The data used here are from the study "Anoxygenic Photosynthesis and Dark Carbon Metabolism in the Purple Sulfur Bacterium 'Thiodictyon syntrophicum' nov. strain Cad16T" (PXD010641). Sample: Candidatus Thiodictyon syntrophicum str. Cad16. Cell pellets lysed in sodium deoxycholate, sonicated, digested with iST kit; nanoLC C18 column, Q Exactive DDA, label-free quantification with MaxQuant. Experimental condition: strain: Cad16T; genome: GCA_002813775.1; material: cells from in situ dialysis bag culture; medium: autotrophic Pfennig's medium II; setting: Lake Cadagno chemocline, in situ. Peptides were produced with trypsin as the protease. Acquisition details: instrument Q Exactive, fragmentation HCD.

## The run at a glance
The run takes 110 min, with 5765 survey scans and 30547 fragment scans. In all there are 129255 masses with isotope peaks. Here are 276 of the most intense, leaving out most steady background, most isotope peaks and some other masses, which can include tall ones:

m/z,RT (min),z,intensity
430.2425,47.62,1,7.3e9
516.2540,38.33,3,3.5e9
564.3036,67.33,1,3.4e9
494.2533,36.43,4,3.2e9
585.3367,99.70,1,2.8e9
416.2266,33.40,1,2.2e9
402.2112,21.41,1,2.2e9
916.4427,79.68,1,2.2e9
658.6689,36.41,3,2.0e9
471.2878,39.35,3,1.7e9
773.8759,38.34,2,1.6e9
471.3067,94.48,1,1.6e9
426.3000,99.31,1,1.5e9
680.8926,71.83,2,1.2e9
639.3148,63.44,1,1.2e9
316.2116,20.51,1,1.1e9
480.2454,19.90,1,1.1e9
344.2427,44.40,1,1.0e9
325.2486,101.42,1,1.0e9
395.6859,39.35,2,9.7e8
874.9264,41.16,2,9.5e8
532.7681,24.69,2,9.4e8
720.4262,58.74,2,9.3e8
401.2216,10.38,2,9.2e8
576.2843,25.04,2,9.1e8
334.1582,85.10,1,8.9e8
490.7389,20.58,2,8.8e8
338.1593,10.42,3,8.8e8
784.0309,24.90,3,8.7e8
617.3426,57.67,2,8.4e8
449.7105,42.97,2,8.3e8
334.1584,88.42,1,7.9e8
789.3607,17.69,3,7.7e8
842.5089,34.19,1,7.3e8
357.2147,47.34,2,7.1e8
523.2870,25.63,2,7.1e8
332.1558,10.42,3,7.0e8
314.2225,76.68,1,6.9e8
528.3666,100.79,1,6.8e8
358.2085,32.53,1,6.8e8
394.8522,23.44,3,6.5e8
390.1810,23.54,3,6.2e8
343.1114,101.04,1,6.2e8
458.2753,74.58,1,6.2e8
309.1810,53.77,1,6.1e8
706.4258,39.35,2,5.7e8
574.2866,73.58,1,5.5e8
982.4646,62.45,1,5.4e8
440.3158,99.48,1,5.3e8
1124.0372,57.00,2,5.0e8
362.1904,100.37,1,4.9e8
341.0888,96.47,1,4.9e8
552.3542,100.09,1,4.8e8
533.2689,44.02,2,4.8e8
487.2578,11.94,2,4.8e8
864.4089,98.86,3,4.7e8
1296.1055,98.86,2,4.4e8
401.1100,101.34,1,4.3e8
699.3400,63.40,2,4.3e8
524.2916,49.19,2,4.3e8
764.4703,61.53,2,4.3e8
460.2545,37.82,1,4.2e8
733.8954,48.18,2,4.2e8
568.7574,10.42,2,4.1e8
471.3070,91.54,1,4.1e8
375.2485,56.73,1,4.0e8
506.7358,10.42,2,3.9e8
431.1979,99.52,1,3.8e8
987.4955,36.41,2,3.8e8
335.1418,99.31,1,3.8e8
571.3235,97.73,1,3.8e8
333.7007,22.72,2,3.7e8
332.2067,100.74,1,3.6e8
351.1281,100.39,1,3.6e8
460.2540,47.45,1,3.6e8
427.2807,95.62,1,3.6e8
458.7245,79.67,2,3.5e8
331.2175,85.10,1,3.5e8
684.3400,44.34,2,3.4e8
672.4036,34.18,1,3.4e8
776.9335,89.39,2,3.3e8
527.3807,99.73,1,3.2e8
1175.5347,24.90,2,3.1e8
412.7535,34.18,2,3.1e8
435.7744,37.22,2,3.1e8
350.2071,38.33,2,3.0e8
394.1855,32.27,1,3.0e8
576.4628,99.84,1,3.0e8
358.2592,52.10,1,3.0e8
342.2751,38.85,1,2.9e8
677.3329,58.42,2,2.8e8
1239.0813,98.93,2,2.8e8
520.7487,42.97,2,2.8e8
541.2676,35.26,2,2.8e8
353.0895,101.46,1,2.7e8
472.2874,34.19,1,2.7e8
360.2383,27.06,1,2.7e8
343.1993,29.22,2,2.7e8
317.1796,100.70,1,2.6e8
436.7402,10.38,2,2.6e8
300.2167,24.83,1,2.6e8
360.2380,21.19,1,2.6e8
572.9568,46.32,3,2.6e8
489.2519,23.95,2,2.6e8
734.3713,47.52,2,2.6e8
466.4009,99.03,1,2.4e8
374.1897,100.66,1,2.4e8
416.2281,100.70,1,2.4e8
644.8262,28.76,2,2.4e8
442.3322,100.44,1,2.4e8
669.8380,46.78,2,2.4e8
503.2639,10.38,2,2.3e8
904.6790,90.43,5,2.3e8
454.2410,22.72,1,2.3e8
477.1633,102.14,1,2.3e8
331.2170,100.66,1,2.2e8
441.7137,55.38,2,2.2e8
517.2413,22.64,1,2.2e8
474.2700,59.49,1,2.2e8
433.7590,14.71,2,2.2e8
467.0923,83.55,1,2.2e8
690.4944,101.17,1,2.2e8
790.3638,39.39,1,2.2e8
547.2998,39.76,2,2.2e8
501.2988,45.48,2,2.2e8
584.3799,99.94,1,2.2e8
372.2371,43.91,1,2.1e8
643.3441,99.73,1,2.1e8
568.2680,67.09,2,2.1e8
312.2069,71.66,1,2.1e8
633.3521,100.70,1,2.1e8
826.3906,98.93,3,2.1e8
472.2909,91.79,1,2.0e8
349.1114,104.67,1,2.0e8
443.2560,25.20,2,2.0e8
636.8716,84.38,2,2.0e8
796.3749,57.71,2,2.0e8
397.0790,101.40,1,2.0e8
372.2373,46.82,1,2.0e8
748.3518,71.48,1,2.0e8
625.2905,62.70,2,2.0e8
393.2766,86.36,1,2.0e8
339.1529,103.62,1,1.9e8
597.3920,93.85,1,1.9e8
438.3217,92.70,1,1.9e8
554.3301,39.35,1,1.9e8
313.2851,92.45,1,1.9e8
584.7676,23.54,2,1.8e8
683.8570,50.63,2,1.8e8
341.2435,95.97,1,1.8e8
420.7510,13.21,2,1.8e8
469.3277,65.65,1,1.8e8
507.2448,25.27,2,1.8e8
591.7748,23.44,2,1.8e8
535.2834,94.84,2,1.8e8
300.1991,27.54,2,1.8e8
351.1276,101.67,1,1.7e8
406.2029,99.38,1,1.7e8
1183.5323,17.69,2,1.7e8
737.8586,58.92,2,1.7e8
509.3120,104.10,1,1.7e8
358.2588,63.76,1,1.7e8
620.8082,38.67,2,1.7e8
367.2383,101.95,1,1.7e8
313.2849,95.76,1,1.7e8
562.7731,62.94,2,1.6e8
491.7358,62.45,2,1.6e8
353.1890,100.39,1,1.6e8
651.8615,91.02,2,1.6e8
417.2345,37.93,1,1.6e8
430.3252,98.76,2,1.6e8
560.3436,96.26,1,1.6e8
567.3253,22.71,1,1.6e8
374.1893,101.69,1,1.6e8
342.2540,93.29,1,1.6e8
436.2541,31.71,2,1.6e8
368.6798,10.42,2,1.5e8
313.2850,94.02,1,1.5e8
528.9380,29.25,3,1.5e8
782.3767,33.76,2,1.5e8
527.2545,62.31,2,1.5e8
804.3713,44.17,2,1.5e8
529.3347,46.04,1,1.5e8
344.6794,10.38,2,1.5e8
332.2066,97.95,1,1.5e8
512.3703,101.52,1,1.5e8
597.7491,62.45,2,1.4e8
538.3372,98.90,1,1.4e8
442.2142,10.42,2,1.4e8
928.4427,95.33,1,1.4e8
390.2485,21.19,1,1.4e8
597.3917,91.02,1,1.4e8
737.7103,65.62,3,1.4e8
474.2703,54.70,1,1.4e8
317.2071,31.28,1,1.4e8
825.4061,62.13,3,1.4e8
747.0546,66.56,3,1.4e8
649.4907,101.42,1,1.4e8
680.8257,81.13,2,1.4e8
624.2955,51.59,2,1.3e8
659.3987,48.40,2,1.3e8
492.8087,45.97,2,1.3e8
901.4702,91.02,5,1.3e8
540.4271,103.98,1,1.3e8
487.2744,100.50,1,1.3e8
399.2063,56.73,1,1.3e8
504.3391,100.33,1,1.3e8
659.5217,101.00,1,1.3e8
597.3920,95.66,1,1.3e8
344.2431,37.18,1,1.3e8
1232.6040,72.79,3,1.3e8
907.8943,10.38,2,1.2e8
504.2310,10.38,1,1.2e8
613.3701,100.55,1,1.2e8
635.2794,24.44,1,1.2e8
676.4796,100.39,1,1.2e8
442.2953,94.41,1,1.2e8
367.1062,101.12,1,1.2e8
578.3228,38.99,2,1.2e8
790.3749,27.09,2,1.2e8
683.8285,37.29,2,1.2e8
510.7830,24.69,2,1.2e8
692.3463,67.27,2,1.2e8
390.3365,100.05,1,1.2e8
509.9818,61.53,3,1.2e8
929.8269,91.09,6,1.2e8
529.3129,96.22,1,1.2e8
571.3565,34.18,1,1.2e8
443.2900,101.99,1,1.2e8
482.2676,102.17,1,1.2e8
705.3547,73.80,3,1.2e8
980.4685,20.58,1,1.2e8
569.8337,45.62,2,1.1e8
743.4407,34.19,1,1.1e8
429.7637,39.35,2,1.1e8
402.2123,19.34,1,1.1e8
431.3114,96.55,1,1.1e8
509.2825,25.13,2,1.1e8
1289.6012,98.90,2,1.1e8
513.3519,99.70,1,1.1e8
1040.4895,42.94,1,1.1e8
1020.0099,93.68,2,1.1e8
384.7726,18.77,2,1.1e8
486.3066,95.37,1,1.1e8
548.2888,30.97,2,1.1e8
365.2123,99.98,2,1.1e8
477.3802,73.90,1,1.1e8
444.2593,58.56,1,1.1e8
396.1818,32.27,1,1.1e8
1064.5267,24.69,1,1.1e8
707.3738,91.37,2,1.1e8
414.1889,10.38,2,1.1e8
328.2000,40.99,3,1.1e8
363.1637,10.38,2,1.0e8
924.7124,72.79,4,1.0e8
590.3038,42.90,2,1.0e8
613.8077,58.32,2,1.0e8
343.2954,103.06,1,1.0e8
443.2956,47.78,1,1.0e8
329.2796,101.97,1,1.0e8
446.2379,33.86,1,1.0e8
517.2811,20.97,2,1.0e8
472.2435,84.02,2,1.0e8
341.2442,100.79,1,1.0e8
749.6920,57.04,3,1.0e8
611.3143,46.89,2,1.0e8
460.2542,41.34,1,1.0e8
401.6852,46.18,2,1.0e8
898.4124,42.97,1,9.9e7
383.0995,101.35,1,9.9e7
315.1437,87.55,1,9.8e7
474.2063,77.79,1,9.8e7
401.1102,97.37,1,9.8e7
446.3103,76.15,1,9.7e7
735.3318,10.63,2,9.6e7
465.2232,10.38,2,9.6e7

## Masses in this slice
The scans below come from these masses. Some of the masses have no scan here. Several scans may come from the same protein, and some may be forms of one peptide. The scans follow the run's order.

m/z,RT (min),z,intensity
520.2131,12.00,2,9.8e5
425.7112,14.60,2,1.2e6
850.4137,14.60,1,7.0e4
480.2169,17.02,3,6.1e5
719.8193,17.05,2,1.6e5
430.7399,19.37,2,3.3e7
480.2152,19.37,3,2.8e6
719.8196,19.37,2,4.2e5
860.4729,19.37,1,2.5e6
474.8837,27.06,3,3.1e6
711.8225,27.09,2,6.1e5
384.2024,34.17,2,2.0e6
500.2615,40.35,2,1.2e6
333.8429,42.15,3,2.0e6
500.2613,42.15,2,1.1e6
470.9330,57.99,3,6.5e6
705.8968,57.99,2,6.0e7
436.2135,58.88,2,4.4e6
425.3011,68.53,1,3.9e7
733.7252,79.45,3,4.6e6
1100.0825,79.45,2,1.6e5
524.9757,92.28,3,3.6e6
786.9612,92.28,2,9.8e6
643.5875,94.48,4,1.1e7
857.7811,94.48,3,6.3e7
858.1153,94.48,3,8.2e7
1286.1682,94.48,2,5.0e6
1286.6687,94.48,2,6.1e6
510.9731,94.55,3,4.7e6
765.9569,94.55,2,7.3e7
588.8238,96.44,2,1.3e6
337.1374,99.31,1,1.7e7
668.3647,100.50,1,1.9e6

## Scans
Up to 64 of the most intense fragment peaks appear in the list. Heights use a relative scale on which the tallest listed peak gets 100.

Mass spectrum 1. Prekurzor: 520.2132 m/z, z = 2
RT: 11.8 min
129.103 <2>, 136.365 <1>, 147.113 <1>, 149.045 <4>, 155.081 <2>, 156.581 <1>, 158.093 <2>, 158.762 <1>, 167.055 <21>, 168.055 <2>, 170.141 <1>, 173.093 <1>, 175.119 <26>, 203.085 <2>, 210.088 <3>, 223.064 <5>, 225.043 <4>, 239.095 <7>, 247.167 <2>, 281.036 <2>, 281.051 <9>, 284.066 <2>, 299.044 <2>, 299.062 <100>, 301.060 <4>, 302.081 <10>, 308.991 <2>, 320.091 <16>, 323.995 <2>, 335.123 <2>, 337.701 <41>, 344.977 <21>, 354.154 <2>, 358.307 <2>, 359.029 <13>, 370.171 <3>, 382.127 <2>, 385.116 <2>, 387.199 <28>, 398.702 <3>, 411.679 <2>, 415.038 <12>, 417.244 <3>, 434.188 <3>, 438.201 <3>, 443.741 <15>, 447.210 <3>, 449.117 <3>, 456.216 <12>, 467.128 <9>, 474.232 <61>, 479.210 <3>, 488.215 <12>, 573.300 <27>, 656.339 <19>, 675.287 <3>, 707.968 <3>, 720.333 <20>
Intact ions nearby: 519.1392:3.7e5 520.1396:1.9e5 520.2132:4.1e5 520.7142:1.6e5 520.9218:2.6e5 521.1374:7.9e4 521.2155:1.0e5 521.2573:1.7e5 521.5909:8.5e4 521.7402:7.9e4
Likeliest peptide: DGM[+15.9949]M[+15.9949]VSPDR
Reliability: 99%
From: Ketoreductase domain-containing protein (THSYN_19515, A0A2K8UBJ6, Candidatus Thiodictyon)
Fragment assignments: 158.093: y1-NH3; 175.119: y1; 302.081: b3-H2O; 320.091: b3; 370.171: y3-NH3; 387.199: y3; 434.188: y7(2+); 449.117: b4-H2O; 456.216: y4-H2O; 467.128: b4; 474.232: y4; 488.215: parent-CH4SO(2+); 573.300: y5; 656.339: y6-CH4SO; 720.333: y6

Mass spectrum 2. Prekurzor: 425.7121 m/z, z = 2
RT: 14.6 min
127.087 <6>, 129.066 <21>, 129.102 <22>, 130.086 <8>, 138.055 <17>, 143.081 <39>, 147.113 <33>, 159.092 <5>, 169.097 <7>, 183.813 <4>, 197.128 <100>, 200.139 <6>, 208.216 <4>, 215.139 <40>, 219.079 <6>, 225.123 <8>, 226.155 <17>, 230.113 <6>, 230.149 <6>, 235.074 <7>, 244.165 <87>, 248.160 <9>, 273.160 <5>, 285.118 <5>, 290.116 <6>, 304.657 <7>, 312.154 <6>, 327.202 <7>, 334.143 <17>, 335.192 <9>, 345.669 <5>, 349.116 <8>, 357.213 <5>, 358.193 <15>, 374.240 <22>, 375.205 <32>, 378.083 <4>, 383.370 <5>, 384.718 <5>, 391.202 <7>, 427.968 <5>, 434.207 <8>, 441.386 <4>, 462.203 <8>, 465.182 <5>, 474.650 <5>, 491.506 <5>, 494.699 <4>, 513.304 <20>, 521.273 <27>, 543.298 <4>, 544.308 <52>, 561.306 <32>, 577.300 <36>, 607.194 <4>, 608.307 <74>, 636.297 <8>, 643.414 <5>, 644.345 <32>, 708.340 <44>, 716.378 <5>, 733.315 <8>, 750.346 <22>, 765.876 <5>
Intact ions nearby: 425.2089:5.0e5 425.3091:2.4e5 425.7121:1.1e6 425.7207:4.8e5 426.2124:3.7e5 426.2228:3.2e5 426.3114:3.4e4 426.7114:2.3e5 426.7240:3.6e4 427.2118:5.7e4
Likeliest peptide: AAM[+15.9949]SVMPK
Reliability: 95%
From: Ketoreductase domain-containing protein (THSYN_19515, A0A2K8UBJ6, Candidatus Thiodictyon)
Fragment assignments: 129.102: y1-H2O; 130.086: y1-NH3; 143.081: b2; 147.113: y1; 226.155: y2-H2O; 244.165: y2; 290.116: b3; 334.143: int(M[+15.9949]SV); 345.669: y6-H2O(2+); 375.205: y3; 465.182: int(M[+15.9949]SVM); 543.298: y5-H2O; 561.306: y5; 644.345: y6-CH4SO; 708.340: y6

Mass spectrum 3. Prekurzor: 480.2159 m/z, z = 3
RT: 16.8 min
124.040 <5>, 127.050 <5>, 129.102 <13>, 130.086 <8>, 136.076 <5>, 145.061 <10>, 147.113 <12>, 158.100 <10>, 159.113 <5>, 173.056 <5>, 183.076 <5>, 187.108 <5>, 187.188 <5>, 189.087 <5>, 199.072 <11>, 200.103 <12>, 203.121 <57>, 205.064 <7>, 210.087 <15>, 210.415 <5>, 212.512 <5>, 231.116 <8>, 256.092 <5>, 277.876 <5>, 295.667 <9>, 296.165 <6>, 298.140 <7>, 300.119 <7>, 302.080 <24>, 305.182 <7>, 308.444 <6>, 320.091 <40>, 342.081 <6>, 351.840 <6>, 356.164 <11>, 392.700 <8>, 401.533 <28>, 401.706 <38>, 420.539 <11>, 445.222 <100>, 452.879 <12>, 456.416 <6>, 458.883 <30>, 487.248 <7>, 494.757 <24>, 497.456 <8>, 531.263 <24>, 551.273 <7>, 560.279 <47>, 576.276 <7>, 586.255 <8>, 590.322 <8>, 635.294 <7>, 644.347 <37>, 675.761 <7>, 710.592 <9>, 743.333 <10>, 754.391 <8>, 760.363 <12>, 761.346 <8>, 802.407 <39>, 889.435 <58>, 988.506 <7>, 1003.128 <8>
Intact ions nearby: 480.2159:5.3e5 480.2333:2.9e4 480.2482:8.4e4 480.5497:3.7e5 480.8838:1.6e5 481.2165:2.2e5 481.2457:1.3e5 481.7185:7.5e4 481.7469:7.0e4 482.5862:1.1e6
Likeliest peptide: DGM[+15.9949]MVSPDRETGK
Reliability: 99%
From: Ketoreductase domain-containing protein (THSYN_19515, A0A2K8UBJ6, Candidatus Thiodictyon)
Fragment assignments: 129.102: y1-H2O; 130.086: y1-NH3; 145.061: a2; 147.113: y1; 173.056: b2; 187.108: y2-NH3; 203.121: int(MV-CO); 205.064: int(GM[+15.9949]); 231.116: int(MV); 256.092: b3-CH4SO; 295.667: y5(2+); 300.119: int(SPD); 302.080: b3-H2O; 305.182: y3; 320.091: b3; 392.700: y7-H2O(2+); 401.706: y7(2+); 445.222: y8(2+); 458.883: parent-CH4SO(3+); 494.757: y9(2+); 551.273: y10-H2O(2+); 560.279: y10(2+); 590.322: y5; 802.407: y7; 889.435: y8; 988.506: y9

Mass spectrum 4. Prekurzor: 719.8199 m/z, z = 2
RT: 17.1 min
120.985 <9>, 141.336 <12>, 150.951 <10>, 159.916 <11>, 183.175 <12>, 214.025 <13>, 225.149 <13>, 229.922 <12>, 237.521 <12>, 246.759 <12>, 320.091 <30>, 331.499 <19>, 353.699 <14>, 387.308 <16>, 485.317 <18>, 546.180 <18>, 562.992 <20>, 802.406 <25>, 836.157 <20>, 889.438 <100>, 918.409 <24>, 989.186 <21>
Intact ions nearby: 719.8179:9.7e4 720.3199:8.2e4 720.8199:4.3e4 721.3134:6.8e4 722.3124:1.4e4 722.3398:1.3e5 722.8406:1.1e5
Same neutral mass as scan 3, in a different charge state and at about the same time. The peaks in common include scan 3's b3, y7 and y8.
Likeliest peptide: DGM[+15.9949]MVSPDRETGK
Reliability: 80%
Competing matches: DGMM[+15.9949]VSPDRETGK - 5%
From: Ketoreductase domain-containing protein (THSYN_19515, A0A2K8UBJ6, Candidatus Thiodictyon)
Fragment assignments for the first candidate: 320.091: b3; 802.406: y7; 889.438: y8

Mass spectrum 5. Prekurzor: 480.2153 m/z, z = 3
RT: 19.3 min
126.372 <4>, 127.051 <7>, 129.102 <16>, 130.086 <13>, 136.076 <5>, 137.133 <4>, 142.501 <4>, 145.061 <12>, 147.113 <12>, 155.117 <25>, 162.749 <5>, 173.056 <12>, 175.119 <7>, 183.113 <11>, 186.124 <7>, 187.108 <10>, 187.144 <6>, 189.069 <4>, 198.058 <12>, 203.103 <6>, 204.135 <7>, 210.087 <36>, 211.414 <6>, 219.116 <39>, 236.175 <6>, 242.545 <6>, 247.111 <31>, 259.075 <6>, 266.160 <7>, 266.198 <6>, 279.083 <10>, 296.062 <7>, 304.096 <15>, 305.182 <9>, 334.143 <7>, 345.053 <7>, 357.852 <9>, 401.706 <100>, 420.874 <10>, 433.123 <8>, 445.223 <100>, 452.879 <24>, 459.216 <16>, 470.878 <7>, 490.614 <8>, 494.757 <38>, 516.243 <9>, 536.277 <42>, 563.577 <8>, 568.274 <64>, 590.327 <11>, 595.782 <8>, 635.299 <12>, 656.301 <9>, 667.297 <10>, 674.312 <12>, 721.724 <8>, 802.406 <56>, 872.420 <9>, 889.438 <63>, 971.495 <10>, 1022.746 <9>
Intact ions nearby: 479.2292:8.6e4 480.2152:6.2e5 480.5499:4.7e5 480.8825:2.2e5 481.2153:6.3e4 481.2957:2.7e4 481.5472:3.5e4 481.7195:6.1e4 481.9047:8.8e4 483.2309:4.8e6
Same precursor as scan 3, but 2 min later. A modification may sit on another residue here, which would move the fragments between the two sites. The peaks in common include scan 3's y1, y3, y5, y7, y7(2+), y8, y8(2+) and y9(2+).
Likeliest peptide: DGMM[+15.9949]VSPDRETGK
Reliability: 99%
From: Ketoreductase domain-containing protein (THSYN_19515, A0A2K8UBJ6, Candidatus Thiodictyon)
Fragment assignments: 129.102: y1-H2O; 130.086: y1-NH3; 145.061: a2; 147.113: y1; 173.056: b2; 186.124: y2-H2O; 187.108: y2-NH3; 189.069: int(GM); 204.135: y2; 219.116: int(M[+15.9949]V-CO); 247.111: int(M[+15.9949]V); 279.083: int(MM[+15.9949]); 304.096: b3; 305.182: y3; 334.143: int(M[+15.9949]VS); 401.706: y7(2+); 433.123: b4-H2O; 445.223: y8(2+); 494.757: y9(2+); 536.277: y10-CH4SO(2+); 568.274: y10(2+); 590.327: y5; 656.301: int(PDRETG); 802.406: y7; 889.438: y8

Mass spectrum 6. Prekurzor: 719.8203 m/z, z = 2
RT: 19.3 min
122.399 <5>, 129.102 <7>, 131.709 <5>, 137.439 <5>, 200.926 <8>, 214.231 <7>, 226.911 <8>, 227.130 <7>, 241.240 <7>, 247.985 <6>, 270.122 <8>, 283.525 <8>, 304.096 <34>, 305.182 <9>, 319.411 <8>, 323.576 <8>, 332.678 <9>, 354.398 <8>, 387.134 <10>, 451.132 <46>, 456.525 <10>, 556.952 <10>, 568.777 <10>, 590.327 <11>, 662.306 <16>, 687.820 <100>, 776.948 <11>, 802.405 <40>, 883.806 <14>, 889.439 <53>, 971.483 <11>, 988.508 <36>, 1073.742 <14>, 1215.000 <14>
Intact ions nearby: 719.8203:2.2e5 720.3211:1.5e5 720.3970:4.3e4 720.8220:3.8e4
The same neutral mass as scan 3, at another charge, but 3 min later. A modification may sit on another residue here, which would move the fragments between the two sites. Recurring here: scan 3's y3, y5, y7, y8 and y9.
Likeliest peptide: DGMM[+15.9949]VSPDRETGK
Reliability: 98%
From: Ketoreductase domain-containing protein (THSYN_19515, A0A2K8UBJ6, Candidatus Thiodictyon)
Fragment assignments: 129.102: y1-H2O; 304.096: b3; 305.182: y3; 387.134: b4-CH4SO; 451.132: b4; 590.327: y5; 662.306: y12(2+); 687.820: parent-CH4SO(2+); 802.405: y7; 889.439: y8; 971.483: y9-NH3; 988.508: y9

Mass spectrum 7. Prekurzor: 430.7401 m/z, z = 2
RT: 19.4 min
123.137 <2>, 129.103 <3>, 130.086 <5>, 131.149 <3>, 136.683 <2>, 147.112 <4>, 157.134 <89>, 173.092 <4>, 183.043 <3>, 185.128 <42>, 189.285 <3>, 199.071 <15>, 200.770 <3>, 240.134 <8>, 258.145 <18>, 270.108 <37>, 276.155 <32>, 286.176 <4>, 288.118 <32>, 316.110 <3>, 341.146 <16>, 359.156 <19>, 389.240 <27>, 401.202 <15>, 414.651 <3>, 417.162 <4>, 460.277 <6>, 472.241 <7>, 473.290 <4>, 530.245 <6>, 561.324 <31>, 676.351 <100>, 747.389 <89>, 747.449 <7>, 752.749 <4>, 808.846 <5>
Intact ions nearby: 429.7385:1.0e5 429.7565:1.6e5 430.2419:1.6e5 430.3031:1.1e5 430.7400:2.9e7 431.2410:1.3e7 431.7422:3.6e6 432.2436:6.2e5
Likeliest peptide: LADTAIEK
Reliability: 99%
From: Ketoreductase domain-containing protein (THSYN_19515, A0A2K8UBJ6, Candidatus Thiodictyon)
Fragment assignments: 129.103: y1-H2O; 130.086: y1-NH3; 147.112: y1; 157.134: a2; 173.092: int(TA); 185.128: b2; 258.145: y2-H2O; 270.108: int(ADT-H2O); 276.155: y2; 286.176: int(TAI); 288.118: int(ADT); 359.156: int(ADTA); 389.240: y3; 401.202: b4; 460.277: y4; 472.241: b5; 561.324: y5; 676.351: y6; 747.389: y7

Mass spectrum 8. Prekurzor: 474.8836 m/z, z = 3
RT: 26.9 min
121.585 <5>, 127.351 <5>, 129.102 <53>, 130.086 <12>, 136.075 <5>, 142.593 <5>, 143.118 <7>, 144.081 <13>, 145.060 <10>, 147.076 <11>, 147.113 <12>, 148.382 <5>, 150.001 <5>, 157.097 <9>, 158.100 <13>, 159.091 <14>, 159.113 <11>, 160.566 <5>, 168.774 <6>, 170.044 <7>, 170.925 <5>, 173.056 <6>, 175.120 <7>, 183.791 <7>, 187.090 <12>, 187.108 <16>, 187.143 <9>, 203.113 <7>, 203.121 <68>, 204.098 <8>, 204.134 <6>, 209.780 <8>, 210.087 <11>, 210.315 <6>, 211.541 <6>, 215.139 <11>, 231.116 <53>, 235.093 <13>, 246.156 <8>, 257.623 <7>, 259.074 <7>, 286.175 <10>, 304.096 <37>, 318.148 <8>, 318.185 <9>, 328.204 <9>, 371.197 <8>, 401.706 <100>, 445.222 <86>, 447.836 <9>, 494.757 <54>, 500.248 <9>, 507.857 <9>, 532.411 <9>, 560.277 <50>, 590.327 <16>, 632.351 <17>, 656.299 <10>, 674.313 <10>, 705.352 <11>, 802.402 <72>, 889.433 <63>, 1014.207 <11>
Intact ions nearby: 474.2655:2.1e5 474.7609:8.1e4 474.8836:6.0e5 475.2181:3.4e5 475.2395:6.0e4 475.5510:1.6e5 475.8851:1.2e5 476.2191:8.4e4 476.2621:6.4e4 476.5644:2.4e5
Compared with scan 5, the neutral mass is about 16.00 Da lighter. Recurring here: that scan's y1, y2, y5, y7, y7(2+), y8, y8(2+) and y9(2+). Shifted by that mass, divided by the ion's charge: scan 5's y10(2+) to 560.277.
Likeliest peptide: DGMMVSPDRETGK
Reliability: 99%
From: Ketoreductase domain-containing protein (THSYN_19515, A0A2K8UBJ6, Candidatus Thiodictyon)
Fragment assignments: 129.102: y1-H2O; 130.086: y1-NH3; 145.060: a2; 147.113: y1; 173.056: b2; 187.108: y2-NH3; 203.121: int(MV-CO); 204.134: y2; 231.116: int(MV); 304.096: b3; 318.148: int(MVS); 401.706: y7(2+); 445.222: y8(2+); 494.757: y9(2+); 560.277: y10(2+); 590.327: y5; 656.299: int(PDRETG); 705.352: y6; 802.402: y7; 889.433: y8

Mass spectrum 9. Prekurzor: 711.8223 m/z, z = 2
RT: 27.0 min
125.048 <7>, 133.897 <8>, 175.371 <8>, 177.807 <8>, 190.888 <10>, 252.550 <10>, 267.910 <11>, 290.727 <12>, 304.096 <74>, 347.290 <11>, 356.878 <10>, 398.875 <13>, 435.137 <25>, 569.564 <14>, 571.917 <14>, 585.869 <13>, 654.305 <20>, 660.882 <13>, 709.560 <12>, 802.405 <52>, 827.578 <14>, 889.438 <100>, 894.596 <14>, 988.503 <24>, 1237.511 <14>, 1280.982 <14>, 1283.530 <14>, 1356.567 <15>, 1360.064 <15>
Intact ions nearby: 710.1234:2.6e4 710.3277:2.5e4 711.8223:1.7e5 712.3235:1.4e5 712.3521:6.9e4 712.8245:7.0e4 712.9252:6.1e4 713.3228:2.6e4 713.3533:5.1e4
The same neutral mass as scan 8, at another charge and at about the same time. Shared peaks include scan 8's b3, y7 and y8.
Likeliest peptide: DGMMVSPDRETGK
Reliability: 90%
From: Ketoreductase domain-containing protein (THSYN_19515, A0A2K8UBJ6, Candidatus Thiodictyon)
Fragment assignments: 304.096: b3; 435.137: b4; 654.305: y12(2+); 802.405: y7; 889.438: y8; 988.503: y9

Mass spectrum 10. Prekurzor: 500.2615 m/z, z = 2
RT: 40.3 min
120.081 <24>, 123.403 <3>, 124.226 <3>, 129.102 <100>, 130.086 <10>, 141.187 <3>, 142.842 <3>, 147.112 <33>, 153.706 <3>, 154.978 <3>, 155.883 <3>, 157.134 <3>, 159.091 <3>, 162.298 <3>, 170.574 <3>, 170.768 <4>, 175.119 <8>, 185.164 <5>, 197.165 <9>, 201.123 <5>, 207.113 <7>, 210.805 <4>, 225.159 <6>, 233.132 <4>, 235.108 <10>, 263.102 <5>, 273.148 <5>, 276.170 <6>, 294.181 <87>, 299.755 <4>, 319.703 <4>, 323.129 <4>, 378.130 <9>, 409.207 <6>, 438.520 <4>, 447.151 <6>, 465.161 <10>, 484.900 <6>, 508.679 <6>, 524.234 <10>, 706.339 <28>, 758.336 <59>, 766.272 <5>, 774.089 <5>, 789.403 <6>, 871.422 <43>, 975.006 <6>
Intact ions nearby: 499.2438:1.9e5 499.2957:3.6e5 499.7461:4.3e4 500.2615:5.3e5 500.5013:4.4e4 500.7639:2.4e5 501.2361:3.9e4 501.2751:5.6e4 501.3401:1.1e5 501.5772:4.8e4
Likeliest peptide: KLSFDDFK
Reliability: 99%
From: Ketoreductase domain-containing protein (THSYN_19515, A0A2K8UBJ6, Candidatus Thiodictyon)
Fragment assignments: 120.081: imm(F); 129.102: y1-H2O; 130.086: y1-NH3; 147.112: y1; 201.123: int(LS); 207.113: int(SF-CO); 225.159: b2-NH3; 235.108: int(SF); 263.102: int(FD); 276.170: y2-H2O; 294.181: y2; 378.130: int(FDD); 409.207: y3; 465.161: int(SFDD); 524.234: y4; 706.339: b6; 758.336: y6; 871.422: y7

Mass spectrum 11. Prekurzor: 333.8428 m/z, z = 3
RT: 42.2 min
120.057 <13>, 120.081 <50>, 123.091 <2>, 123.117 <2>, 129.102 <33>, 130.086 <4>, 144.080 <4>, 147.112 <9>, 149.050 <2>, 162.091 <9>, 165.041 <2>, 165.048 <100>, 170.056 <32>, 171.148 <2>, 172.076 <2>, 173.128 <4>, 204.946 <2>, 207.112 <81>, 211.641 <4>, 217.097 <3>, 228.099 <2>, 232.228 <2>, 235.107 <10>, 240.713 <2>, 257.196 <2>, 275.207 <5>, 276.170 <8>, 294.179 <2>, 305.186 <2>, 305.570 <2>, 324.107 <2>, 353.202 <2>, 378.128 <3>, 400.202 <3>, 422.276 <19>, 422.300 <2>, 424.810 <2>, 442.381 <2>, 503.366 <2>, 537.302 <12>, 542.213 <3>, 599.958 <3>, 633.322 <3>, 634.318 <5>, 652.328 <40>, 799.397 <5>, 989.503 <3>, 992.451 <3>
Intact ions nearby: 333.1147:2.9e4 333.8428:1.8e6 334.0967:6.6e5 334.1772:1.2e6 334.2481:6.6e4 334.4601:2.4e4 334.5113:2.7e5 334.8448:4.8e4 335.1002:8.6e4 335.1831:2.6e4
Likeliest peptide: LSFDDFKK
Reliability: 99%
From: Ketoreductase domain-containing protein (THSYN_19515, A0A2K8UBJ6, Candidatus Thiodictyon)
Fragment assignments: 120.081: imm(F); 129.102: y1-H2O; 130.086: y1-NH3; 147.112: y1; 173.128: a2; 211.641: y3(2+); 257.196: y2-H2O; 275.207: y2; 378.128: int(FDD); 400.202: y6(2+); 422.276: y3; 537.302: y4; 634.318: y5-H2O; 652.328: y5; 799.397: y6

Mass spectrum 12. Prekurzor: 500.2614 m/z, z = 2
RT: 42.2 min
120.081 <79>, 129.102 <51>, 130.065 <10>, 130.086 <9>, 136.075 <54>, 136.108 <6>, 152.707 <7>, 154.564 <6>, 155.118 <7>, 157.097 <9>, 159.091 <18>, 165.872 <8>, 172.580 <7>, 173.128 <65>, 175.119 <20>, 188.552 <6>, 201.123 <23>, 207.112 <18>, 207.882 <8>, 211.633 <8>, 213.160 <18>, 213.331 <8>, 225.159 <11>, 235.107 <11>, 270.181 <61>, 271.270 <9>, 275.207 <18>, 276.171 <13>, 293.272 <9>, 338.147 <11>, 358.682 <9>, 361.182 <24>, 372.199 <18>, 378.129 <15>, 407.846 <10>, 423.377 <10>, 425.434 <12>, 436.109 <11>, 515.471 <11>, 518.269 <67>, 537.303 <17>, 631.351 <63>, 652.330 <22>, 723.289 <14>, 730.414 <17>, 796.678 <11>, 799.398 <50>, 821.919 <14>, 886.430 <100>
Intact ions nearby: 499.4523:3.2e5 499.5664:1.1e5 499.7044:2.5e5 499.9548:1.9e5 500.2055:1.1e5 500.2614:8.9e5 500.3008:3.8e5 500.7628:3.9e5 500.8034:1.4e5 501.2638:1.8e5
The same neutral mass as scan 11, at another charge and at about the same time. Recurring here: scan 11's y2, y4, y5 and y6.
Likeliest peptide: LSFDDFKK
Reliability: 99%
From: Ketoreductase domain-containing protein (THSYN_19515, A0A2K8UBJ6, Candidatus Thiodictyon)
Fragment assignments: 120.081: imm(F); 129.102: y1-H2O; 130.086: y1-NH3; 173.128: a2; 201.123: b2; 275.207: y2; 378.129: int(FDD); 537.303: y4; 652.330: y5; 799.398: y6; 886.430: y7

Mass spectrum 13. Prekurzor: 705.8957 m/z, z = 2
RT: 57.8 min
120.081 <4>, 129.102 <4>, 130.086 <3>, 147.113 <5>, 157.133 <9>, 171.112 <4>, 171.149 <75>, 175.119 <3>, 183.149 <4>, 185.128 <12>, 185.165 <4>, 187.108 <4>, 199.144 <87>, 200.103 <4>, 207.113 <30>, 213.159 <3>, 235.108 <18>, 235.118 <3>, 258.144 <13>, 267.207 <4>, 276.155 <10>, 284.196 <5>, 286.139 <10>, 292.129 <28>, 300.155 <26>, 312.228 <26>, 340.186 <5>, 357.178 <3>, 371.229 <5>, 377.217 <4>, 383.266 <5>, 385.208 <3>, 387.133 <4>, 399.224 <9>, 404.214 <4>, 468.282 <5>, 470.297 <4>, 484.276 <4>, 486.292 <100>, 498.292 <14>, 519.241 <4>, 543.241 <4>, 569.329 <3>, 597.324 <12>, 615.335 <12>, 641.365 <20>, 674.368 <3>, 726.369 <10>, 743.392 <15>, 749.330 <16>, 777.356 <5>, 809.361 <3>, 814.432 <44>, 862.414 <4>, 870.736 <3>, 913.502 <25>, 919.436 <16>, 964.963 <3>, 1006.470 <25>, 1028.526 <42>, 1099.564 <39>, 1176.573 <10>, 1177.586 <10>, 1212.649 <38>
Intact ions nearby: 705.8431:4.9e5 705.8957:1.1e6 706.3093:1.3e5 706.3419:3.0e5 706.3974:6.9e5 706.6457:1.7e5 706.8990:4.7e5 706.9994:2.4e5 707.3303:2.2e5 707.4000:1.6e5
Likeliest peptide: VVLADVAQEPLEK
Reliability: 99%
From: Ketoreductase domain-containing protein (THSYN_19515, A0A2K8UBJ6, Candidatus Thiodictyon)
Fragment assignments: 129.102: y1-H2O; 130.086: y1-NH3; 147.113: y1; 157.133: int(LA-CO); 171.112: int(VA); 171.149: a2; 185.128: int(LA); 185.165: int(VL-CO); 199.144: b2; 200.103: int(AQ); 213.159: int(VL); 258.144: y2-H2O; 276.155: y2; 284.196: int(VLA); 286.139: int(ADV); 300.155: int(LAD); 312.228: b3; 340.186: int(EPL); 357.178: int(ADVA); 371.229: y3-H2O; 383.266: b4; 399.224: int(VLAD); 468.282: y4-H2O; 470.297: a5; 486.292: y4; 498.292: b5; 597.324: y5-H2O; 615.335: y5; 726.369: y6-NH3; 743.392: y6; 814.432: y7; 913.502: y8; 1028.526: y9; 1099.564: y10; 1212.649: y11

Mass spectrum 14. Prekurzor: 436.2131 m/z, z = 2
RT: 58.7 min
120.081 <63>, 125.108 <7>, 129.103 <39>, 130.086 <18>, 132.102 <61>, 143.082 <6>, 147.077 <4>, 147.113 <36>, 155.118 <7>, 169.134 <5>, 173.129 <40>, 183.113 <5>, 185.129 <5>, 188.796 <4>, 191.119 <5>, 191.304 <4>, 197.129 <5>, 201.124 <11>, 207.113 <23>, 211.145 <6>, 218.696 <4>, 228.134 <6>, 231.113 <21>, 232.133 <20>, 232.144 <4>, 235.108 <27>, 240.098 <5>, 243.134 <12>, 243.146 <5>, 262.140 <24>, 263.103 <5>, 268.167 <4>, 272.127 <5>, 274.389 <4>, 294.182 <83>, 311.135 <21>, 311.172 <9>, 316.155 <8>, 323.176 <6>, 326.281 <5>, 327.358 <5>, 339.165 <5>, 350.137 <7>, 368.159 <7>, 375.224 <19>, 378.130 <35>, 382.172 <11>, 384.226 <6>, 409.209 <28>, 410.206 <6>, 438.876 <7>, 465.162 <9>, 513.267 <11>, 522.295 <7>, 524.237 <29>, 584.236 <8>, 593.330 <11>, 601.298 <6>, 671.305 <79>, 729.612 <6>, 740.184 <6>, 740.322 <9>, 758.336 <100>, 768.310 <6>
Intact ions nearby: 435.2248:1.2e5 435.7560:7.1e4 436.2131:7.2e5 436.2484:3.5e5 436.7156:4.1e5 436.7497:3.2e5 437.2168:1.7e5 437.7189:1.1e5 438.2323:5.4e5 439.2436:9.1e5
Relative to scan 11, this peptide measures about 128.09 Da lighter. Recurring here: that scan's y1. Moved by the same mass: scan 11's y3 to 294.182 (y2 here), y4 to 409.209 (y3 here), y5 to 524.237 (y4 here), y6 to 671.305 (y5 here).
Likeliest peptide: LSFDDFK
Reliability: 99%
From: Ketoreductase domain-containing protein (THSYN_19515, A0A2K8UBJ6, Candidatus Thiodictyon)
Fragment assignments: 120.081: imm(F); 129.103: y1-H2O; 130.086: y1-NH3; 147.113: y1; 173.129: a2; 183.113: b2-H2O; 201.124: b2; 207.113: int(SF-CO); 235.108: int(SF); 263.103: int(FD); 294.182: y2; 350.137: int(SFD); 378.130: int(FDD); 409.209: y3; 465.162: int(SFDD); 524.237: y4; 671.305: y5; 740.322: y6-H2O; 758.336: y6

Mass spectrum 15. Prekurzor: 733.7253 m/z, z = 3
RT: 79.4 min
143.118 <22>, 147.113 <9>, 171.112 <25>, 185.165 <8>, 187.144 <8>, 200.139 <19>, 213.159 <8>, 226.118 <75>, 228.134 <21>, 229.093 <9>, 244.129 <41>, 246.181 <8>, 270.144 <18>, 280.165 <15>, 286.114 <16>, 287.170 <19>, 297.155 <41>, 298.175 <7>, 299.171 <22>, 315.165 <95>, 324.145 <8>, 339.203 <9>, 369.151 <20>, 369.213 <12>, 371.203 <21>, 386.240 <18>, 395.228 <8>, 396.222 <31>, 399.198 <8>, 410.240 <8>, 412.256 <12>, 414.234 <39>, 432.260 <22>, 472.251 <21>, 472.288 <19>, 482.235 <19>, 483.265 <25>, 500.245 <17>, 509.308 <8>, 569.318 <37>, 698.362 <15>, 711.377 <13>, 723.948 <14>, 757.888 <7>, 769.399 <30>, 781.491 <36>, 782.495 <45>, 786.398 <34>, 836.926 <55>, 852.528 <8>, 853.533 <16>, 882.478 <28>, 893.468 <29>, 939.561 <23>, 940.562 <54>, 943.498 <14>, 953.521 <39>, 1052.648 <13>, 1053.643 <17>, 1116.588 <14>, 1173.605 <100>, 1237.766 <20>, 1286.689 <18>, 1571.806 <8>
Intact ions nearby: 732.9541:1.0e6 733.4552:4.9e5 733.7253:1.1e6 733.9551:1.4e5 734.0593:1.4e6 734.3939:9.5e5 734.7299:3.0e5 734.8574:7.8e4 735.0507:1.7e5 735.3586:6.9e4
Likeliest peptide: GSVAVITGGGGGIGYAIAEHWVK
Reliability: 99%
From: Ketoreductase domain-containing protein (THSYN_19515, A0A2K8UBJ6, Candidatus Thiodictyon)
Fragment assignments: 143.118: int(VA-CO); 147.113: y1; 171.112: int(VA); 185.165: int(VI-CO); 213.159: int(VI); 226.118: b3-H2O; 229.093: int(GGGG); 244.129: b3; 246.181: y2; 287.170: a4; 297.155: b4-H2O; 315.165: b4; 324.145: int(HW); 386.240: a5; 396.222: b5-H2O; 414.234: b5; 432.260: y3; 509.308: b6-H2O; 569.318: y4; 698.362: y5; 757.888: y15(2+); 769.399: y6; 786.398: y16(2+); 836.926: y17(2+); 882.478: y7; 893.468: y18(2+); 953.521: y8; 1116.588: y9; 1173.605: y10; 1286.689: y11; 1571.806: y16
Likely interfering peptide: QVALLSAPLVPVTR, charge 2, m/z 732.45; its peaks: 228.134: b2; 299.171: b3; 412.256: b4; 472.288: y4; 781.491: y7; 852.528: y8; 939.561: y9; 1052.648: y10

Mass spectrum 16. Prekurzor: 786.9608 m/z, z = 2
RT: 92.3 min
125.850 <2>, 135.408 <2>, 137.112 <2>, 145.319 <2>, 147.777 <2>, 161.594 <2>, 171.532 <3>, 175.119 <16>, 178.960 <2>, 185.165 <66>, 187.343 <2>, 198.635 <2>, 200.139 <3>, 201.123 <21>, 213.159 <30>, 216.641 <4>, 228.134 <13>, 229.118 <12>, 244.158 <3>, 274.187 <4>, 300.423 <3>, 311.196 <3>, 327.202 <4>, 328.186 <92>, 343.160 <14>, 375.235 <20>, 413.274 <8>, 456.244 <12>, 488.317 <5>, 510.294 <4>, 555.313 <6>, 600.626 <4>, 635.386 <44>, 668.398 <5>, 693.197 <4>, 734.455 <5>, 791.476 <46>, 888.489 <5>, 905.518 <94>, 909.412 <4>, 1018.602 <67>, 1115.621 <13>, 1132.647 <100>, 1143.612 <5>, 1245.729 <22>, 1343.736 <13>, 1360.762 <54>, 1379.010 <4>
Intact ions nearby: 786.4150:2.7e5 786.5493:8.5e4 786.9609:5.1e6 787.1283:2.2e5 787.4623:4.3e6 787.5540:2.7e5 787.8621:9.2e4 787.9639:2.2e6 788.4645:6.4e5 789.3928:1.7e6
Likeliest peptide: VIDINLNGVFLTVR
Reliability: 99%
From: Ketoreductase domain-containing protein (THSYN_19515, A0A2K8UBJ6, Candidatus Thiodictyon)
Fragment assignments: 175.119: y1; 185.165: a2; 200.139: int(IN-CO); 201.123: int(TV); 213.159: b2; 228.134: int(IN); 229.118: int(ID); 274.187: y2; 328.186: b3; 343.160: int(DIN); 375.235: y3; 456.244: int(IDIN); 488.317: y4; 555.313: b5; 635.386: y5; 668.398: b6; 734.455: y6; 791.476: y7; 888.489: y8-NH3; 905.518: y8; 1018.602: y9; 1115.621: y10-NH3; 1132.647: y10; 1245.729: y11; 1343.736: y12-NH3; 1360.762: y12

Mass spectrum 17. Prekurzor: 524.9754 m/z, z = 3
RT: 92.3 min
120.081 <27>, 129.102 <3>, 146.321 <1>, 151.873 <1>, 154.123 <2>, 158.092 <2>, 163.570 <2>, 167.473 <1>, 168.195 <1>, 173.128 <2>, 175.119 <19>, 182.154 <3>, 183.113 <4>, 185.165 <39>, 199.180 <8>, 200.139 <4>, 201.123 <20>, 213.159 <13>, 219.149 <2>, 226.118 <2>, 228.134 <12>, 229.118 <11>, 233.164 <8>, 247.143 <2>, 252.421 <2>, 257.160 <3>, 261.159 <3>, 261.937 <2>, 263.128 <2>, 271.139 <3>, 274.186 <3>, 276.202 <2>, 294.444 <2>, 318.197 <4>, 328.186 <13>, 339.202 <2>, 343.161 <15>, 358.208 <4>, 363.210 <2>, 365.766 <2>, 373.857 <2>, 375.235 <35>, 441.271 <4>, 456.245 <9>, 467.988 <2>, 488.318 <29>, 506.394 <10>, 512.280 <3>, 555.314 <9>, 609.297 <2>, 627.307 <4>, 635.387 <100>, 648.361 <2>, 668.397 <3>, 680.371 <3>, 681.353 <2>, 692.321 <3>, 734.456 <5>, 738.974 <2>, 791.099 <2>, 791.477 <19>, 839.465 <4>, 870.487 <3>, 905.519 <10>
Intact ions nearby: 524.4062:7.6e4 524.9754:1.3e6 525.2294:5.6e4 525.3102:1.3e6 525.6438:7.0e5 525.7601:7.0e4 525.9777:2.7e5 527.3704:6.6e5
The same neutral mass as scan 16, at another charge and at about the same time. The peaks in common include that scan's y1, y2, y3, y4, y5, y6, y7 and y8.
Likeliest peptide: VIDINLNGVFLTVR
Reliability: 99%
From: Ketoreductase domain-containing protein (THSYN_19515, A0A2K8UBJ6, Candidatus Thiodictyon)
Fragment assignments: 120.081: imm(F); 158.092: y1-NH3; 173.128: int(TV-CO); 175.119: y1; 183.113: int(TV-H2O); 185.165: a2; 200.139: int(IN-CO); 201.123: int(TV); 213.159: b2; 219.149: int(VF-CO); 228.134: int(IN); 229.118: int(ID); 233.164: int(FL-CO); 247.143: int(VF); 257.160: y2-NH3; 261.159: int(FL); 271.139: int(NGV); 274.186: y2; 318.197: y5(2+); 328.186: b3; 343.161: int(DIN); 358.208: y3-NH3; 375.235: y3; 441.271: b4; 456.245: int(IDIN); 488.318: y4; 555.314: b5; 635.387: y5; 668.397: b6; 734.456: y6; 791.477: y7; 839.465: b8; 905.519: y8

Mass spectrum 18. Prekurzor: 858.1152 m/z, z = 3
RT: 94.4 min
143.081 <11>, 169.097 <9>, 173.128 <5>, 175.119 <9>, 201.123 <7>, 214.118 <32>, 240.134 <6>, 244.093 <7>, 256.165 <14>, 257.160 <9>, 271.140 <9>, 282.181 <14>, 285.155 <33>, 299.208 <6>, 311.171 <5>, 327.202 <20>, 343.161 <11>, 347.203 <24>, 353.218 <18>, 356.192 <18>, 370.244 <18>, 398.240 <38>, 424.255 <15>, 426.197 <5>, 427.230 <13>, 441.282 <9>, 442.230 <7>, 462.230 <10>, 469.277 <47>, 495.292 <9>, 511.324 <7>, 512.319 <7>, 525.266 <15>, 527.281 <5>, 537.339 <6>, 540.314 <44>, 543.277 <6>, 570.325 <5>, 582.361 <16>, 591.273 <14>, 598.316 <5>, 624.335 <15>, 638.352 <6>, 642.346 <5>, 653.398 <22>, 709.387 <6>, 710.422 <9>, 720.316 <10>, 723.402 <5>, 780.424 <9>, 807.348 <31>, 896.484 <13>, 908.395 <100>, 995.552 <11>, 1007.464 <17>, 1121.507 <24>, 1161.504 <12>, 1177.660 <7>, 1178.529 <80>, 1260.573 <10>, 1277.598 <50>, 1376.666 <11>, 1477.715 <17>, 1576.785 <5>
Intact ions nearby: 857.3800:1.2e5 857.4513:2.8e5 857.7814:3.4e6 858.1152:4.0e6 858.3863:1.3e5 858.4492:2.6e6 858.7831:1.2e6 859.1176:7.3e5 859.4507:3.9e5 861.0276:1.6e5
Likeliest peptide: AAAALAALGGEVVTVVGNVTSEEDTAR picked at isotope +1
Reliability: 99%
From: Ketoreductase domain-containing protein (THSYN_19515, A0A2K8UBJ6, Candidatus Thiodictyon)
Fragment assignments: 143.081: b2; 173.128: int(VT-CO); 175.119: y1; 201.123: int(VT); 214.118: b3; 244.093: int(GGE); 256.165: int(AAL); 257.160: a4; 271.140: int(VGN); 285.155: b4; 327.202: int(AAAL); 343.161: int(GGEV); 347.203: y3; 370.244: a5; 398.240: b5; 441.282: a6; 462.230: y4; 469.277: b6; 512.319: a7; 540.314: b7; 591.273: y5; 653.398: b8; 710.422: b9; 720.316: y6; 807.348: y7; 896.484: b11; 908.395: y8; 995.552: b12; 1007.464: y9; 1121.507: y10; 1161.504: y11-NH3; 1177.660: b14-H2O; 1178.529: y11; 1260.573: y12-NH3; 1277.598: y12; 1376.666: y13; 1477.715: y14; 1576.785: y15

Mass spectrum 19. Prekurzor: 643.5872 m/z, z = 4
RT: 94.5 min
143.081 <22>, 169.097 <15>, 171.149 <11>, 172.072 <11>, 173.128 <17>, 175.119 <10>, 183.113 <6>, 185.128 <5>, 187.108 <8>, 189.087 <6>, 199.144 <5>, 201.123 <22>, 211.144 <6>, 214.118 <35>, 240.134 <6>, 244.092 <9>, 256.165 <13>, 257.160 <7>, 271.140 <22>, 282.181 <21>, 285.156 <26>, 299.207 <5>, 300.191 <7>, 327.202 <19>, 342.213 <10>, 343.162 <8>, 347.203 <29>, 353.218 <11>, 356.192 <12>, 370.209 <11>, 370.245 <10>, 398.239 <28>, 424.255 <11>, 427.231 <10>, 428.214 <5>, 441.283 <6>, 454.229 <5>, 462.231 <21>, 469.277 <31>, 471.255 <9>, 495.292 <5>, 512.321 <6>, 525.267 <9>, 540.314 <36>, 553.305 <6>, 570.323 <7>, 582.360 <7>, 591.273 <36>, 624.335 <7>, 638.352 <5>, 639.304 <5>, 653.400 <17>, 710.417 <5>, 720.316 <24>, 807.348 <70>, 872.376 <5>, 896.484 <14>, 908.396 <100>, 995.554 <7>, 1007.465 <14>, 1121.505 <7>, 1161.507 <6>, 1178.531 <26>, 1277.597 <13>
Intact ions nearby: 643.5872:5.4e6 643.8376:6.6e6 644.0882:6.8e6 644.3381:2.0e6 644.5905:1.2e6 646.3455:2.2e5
Likeliest peptide: AAAALAALGGEVVTVVGNVTSEEDTAR
Reliability: 99%
From: Ketoreductase domain-containing protein (THSYN_19515, A0A2K8UBJ6, Candidatus Thiodictyon)
Fragment assignments: 143.081: b2; 171.149: int(VV-CO); 172.072: int(GN); 173.128: int(VT-CO); 175.119: y1; 183.113: int(VT-H2O); 185.128: int(AL); 189.087: int(TS); 199.144: int(VV); 201.123: int(VT); 214.118: b3; 244.092: int(GGE); 256.165: int(AAL); 257.160: a4; 271.140: int(VGN); 282.181: int(VVT-H2O); 285.156: b4; 300.191: int(VVT); 327.202: int(AAAL); 343.162: int(GGEV); 347.203: y3; 370.209: int(VVGN); 370.245: a5; 398.239: b5; 441.283: a6; 462.231: y4; 469.277: b6; 512.321: a7; 540.314: b7; 591.273: y5; 639.304: y12(2+); 653.400: b8; 710.417: b9; 720.316: y6; 807.348: y7; 896.484: b11; 908.396: y8; 995.554: b12; 1007.465: y9; 1121.505: y10; 1161.507: y11-NH3; 1178.531: y11; 1277.597: y12

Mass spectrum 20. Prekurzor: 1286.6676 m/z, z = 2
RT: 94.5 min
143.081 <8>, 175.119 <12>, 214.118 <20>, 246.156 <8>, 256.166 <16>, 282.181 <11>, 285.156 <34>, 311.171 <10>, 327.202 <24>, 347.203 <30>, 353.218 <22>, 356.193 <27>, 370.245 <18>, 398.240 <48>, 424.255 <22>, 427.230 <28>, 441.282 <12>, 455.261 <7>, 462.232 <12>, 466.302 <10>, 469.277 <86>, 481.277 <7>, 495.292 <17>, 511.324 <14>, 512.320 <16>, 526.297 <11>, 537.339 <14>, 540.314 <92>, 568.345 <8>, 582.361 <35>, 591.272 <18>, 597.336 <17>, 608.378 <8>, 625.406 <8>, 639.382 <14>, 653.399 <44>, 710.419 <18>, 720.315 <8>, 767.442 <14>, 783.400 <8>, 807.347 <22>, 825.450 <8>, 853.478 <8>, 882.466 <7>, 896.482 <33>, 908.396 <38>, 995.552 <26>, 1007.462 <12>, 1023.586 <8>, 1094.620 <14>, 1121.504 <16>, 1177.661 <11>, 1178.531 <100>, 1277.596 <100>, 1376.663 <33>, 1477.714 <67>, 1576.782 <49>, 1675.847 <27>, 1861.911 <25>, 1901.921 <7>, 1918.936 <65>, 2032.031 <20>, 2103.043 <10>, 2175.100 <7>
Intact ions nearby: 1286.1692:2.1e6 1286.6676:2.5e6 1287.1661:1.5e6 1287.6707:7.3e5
Likeliest peptide: AAAALAALGGEVVTVVGNVTSEEDTAR picked at isotope +1
Reliability: 99%
From: Ketoreductase domain-containing protein (THSYN_19515, A0A2K8UBJ6, Candidatus Thiodictyon)
Fragment assignments: 143.081: b2; 175.119: y1; 214.118: b3; 246.156: y2; 256.166: int(AAL); 285.156: b4; 327.202: int(AAAL); 347.203: y3; 370.245: a5; 398.240: b5; 441.282: a6; 462.232: y4; 469.277: b6; 512.320: a7; 540.314: b7; 591.272: y5; 625.406: a8; 653.399: b8; 710.419: b9; 720.315: y6; 767.442: b10; 807.347: y7; 896.482: b11; 908.396: y8; 995.552: b12; 1007.462: y9; 1094.620: b13; 1121.504: y10; 1177.661: b14-H2O; 1178.531: y11; 1277.596: y12; 1376.663: y13; 1477.714: y14; 1576.782: y15; 1675.847: y16; 1861.911: y18; 1901.921: y19-NH3; 1918.936: y19; 2032.031: y20; 2103.043: y21

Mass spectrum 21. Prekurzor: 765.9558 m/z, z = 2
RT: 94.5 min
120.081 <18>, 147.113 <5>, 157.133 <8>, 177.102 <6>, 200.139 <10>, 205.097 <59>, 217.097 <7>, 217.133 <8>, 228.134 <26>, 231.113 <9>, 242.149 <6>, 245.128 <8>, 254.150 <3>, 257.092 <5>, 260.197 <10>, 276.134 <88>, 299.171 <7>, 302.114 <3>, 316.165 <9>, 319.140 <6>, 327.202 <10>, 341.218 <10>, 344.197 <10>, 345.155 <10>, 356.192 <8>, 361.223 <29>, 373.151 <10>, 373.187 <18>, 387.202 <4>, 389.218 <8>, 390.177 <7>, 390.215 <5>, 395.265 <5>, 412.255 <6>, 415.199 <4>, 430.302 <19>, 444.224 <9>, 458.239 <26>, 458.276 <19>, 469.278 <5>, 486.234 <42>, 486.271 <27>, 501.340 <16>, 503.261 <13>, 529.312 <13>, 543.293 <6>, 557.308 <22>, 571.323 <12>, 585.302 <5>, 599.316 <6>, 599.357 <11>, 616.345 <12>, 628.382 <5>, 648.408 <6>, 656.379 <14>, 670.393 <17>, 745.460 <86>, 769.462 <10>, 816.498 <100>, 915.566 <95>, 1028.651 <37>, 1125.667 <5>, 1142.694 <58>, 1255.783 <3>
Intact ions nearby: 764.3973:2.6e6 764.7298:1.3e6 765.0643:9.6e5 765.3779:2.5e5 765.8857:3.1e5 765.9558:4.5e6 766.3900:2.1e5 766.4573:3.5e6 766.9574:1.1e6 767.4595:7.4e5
Likeliest peptide: FGAINLVAPFAGIIK
Reliability: 99%
From: Ketoreductase domain-containing protein (THSYN_19515, A0A2K8UBJ6, Candidatus Thiodictyon)
Fragment assignments: 120.081: imm(F); 147.113: y1; 177.102: a2; 200.139: int(IN-CO); 205.097: b2; 217.133: int(PF-CO); 228.134: int(IN); 242.149: int(GAI); 245.128: int(PF); 260.197: y2; 276.134: b3; 299.171: int(AIN); 316.165: int(APF); 327.202: int(NLV); 341.218: int(INL); 356.192: int(GAIN); 361.223: a4; 373.187: int(PFAG); 387.202: int(APFA); 389.218: b4; 412.255: int(AINL); 430.302: y4; 486.234: b5-NH3; 486.271: int(PFAGI); 501.340: y5; 503.261: b5; 599.316: b6-NH3; 599.357: int(PFAGII); 616.345: b6; 648.408: y6; 745.460: y7; 816.498: y8; 915.566: y9; 1028.651: y10; 1125.667: y11-NH3; 1142.694: y11; 1255.783: y12

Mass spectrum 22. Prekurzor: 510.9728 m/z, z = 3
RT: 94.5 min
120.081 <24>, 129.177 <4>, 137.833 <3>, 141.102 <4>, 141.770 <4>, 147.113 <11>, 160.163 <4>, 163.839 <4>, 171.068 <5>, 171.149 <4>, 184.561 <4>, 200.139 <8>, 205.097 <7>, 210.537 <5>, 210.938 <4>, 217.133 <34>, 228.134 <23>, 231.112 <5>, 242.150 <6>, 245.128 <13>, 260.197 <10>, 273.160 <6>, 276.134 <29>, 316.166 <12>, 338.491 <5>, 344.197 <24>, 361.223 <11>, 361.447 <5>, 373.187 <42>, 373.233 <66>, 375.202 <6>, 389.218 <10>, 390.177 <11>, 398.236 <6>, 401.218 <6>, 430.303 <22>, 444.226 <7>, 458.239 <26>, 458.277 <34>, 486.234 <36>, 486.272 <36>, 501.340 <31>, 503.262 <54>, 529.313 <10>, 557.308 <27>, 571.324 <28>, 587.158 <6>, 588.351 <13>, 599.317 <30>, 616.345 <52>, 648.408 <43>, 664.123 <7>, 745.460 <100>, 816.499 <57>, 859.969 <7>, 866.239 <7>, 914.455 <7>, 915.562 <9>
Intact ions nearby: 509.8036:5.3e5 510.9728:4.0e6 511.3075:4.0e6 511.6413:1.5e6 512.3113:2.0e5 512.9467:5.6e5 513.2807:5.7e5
Same neutral mass as scan 21, in a different charge state and at about the same time. The peaks in common include scan 21's y1, y2, y4, y5, y6, y7, y8 and y9.
Likeliest peptide: FGAINLVAPFAGIIK
Reliability: 99%
From: Ketoreductase domain-containing protein (THSYN_19515, A0A2K8UBJ6, Candidatus Thiodictyon)
Fragment assignments: 120.081: imm(F); 147.113: y1; 200.139: int(IN-CO); 205.097: b2; 217.133: int(PF-CO); 228.134: int(IN); 242.150: int(GAI); 245.128: int(PF); 260.197: y2; 276.134: b3; 316.166: int(APF); 361.223: a4; 373.187: int(PFAG); 373.233: y7(2+); 389.218: b4; 430.303: y4; 486.234: b5-NH3; 486.272: int(PFAGI); 501.340: y5; 503.262: b5; 588.351: a6; 599.317: b6-NH3; 616.345: b6; 648.408: y6; 745.460: y7; 816.499: y8; 915.562: y9

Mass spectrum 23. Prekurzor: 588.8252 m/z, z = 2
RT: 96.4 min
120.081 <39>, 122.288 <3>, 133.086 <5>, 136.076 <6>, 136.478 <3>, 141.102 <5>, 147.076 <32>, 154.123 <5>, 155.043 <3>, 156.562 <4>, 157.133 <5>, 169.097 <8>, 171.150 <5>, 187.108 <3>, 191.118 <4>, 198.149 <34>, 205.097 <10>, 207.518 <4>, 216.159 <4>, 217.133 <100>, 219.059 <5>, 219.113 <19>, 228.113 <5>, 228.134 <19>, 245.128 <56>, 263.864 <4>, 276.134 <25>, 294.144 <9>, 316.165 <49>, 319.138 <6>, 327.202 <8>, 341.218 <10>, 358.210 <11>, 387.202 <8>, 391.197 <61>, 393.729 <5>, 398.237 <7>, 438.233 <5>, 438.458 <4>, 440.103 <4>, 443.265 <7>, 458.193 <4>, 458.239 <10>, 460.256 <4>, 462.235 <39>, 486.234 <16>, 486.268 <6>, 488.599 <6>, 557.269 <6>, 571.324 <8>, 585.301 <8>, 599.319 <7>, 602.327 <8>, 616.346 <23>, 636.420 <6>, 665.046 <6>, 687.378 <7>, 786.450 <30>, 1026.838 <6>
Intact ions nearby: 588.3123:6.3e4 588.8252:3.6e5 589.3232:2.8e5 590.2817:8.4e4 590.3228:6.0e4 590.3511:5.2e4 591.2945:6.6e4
Relative to scan 22, this peptide measures about 354.26 Da lighter. Recurring here: scan 22's b2, b3 and b6. Moved by the same mass: scan 22's y5 to 147.076 (y2 here), y6 to 294.144 (y3 here), y7 to 391.197 (y4 here), y8 to 462.235 (y5 here).
Likeliest peptide: FGAINLVAPFAG
Reliability: 99%
From: Ketoreductase domain-containing protein (THSYN_19515, A0A2K8UBJ6, Candidatus Thiodictyon)
Fragment assignments: 120.081: imm(F); 147.076: y2; 205.097: b2; 276.134: b3; 294.144: y3; 316.165: int(APF); 327.202: int(NLV); 341.218: int(INL); 387.202: int(APFA); 391.197: y4; 398.237: int(NLVA); 462.235: y5; 486.234: b5-NH3; 599.319: b6-NH3; 616.346: b6; 786.450: b8

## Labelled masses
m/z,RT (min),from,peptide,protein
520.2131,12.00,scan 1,DGM[+15.9949]M[+15.9949]VSPDR,Ketoreductase domain-containing protein (A0A2K8UBJ6)
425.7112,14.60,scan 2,AAM[+15.9949]SVMPK,Ketoreductase domain-containing protein (A0A2K8UBJ6)
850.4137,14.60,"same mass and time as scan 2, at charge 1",AAM[+15.9949]SVMPK,Ketoreductase domain-containing protein (A0A2K8UBJ6)
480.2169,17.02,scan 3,DGM[+15.9949]MVSPDRETGK,Ketoreductase domain-containing protein (A0A2K8UBJ6)
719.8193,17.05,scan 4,DGM[+15.9949]MVSPDRETGK (site uncertain),Ketoreductase domain-containing protein (A0A2K8UBJ6)
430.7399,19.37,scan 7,LADTAIEK,Ketoreductase domain-containing protein (A0A2K8UBJ6)
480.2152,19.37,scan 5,DGMM[+15.9949]VSPDRETGK,Ketoreductase domain-containing protein (A0A2K8UBJ6)
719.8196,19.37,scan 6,DGMM[+15.9949]VSPDRETGK,Ketoreductase domain-containing protein (A0A2K8UBJ6)
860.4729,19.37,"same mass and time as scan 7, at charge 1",LADTAIEK,Ketoreductase domain-containing protein (A0A2K8UBJ6)
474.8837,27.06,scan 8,DGMMVSPDRETGK,Ketoreductase domain-containing protein (A0A2K8UBJ6)
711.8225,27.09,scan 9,DGMMVSPDRETGK,Ketoreductase domain-containing protein (A0A2K8UBJ6)
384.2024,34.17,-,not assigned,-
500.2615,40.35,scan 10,KLSFDDFK,Ketoreductase domain-containing protein (A0A2K8UBJ6)
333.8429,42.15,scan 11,LSFDDFKK,Ketoreductase domain-containing protein (A0A2K8UBJ6)
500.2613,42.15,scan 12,LSFDDFKK,Ketoreductase domain-containing protein (A0A2K8UBJ6)
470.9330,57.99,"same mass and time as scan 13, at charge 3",VVLADVAQEPLEK,Ketoreductase domain-containing protein (A0A2K8UBJ6)
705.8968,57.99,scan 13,VVLADVAQEPLEK,Ketoreductase domain-containing protein (A0A2K8UBJ6)
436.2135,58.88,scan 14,LSFDDFK,Ketoreductase domain-containing protein (A0A2K8UBJ6)
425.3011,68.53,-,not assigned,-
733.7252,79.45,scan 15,GSVAVITGGGGGIGYAIAEHWVK,Ketoreductase domain-containing protein (A0A2K8UBJ6)
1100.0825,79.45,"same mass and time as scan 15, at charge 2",GSVAVITGGGGGIGYAIAEHWVK,Ketoreductase domain-containing protein (A0A2K8UBJ6)
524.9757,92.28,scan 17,VIDINLNGVFLTVR,Ketoreductase domain-containing protein (A0A2K8UBJ6)
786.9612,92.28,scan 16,VIDINLNGVFLTVR,Ketoreductase domain-containing protein (A0A2K8UBJ6)
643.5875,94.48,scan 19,AAAALAALGGEVVTVVGNVTSEEDTAR,Ketoreductase domain-containing protein (A0A2K8UBJ6)
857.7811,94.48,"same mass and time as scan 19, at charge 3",AAAALAALGGEVVTVVGNVTSEEDTAR,Ketoreductase domain-containing protein (A0A2K8UBJ6)
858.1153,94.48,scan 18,AAAALAALGGEVVTVVGNVTSEEDTAR picked at isotope +1,Ketoreductase domain-containing protein (A0A2K8UBJ6)
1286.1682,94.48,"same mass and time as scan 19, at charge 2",AAAALAALGGEVVTVVGNVTSEEDTAR,Ketoreductase domain-containing protein (A0A2K8UBJ6)
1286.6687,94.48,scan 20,AAAALAALGGEVVTVVGNVTSEEDTAR picked at isotope +1,Ketoreductase domain-containing protein (A0A2K8UBJ6)
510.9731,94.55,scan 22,FGAINLVAPFAGIIK,Ketoreductase domain-containing protein (A0A2K8UBJ6)
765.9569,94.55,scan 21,FGAINLVAPFAGIIK,Ketoreductase domain-containing protein (A0A2K8UBJ6)
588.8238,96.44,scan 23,FGAINLVAPFAG,Ketoreductase domain-containing protein (A0A2K8UBJ6)
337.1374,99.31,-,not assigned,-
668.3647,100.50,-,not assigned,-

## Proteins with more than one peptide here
- Scans 1, 2, 3, 4, 5, 6, 7, 8, 9, 10, 11, 12, 13, 14, 15, 16, 17, 18, 19, 20, 21, 22 and 23: 13 peptides of Ketoreductase domain-containing protein (THSYN_19515, A0A2K8UBJ6, Candidatus Thiodictyon). These scans cover residues 6-28, 33-108, 112-134 and 171-178 of its 264 residues.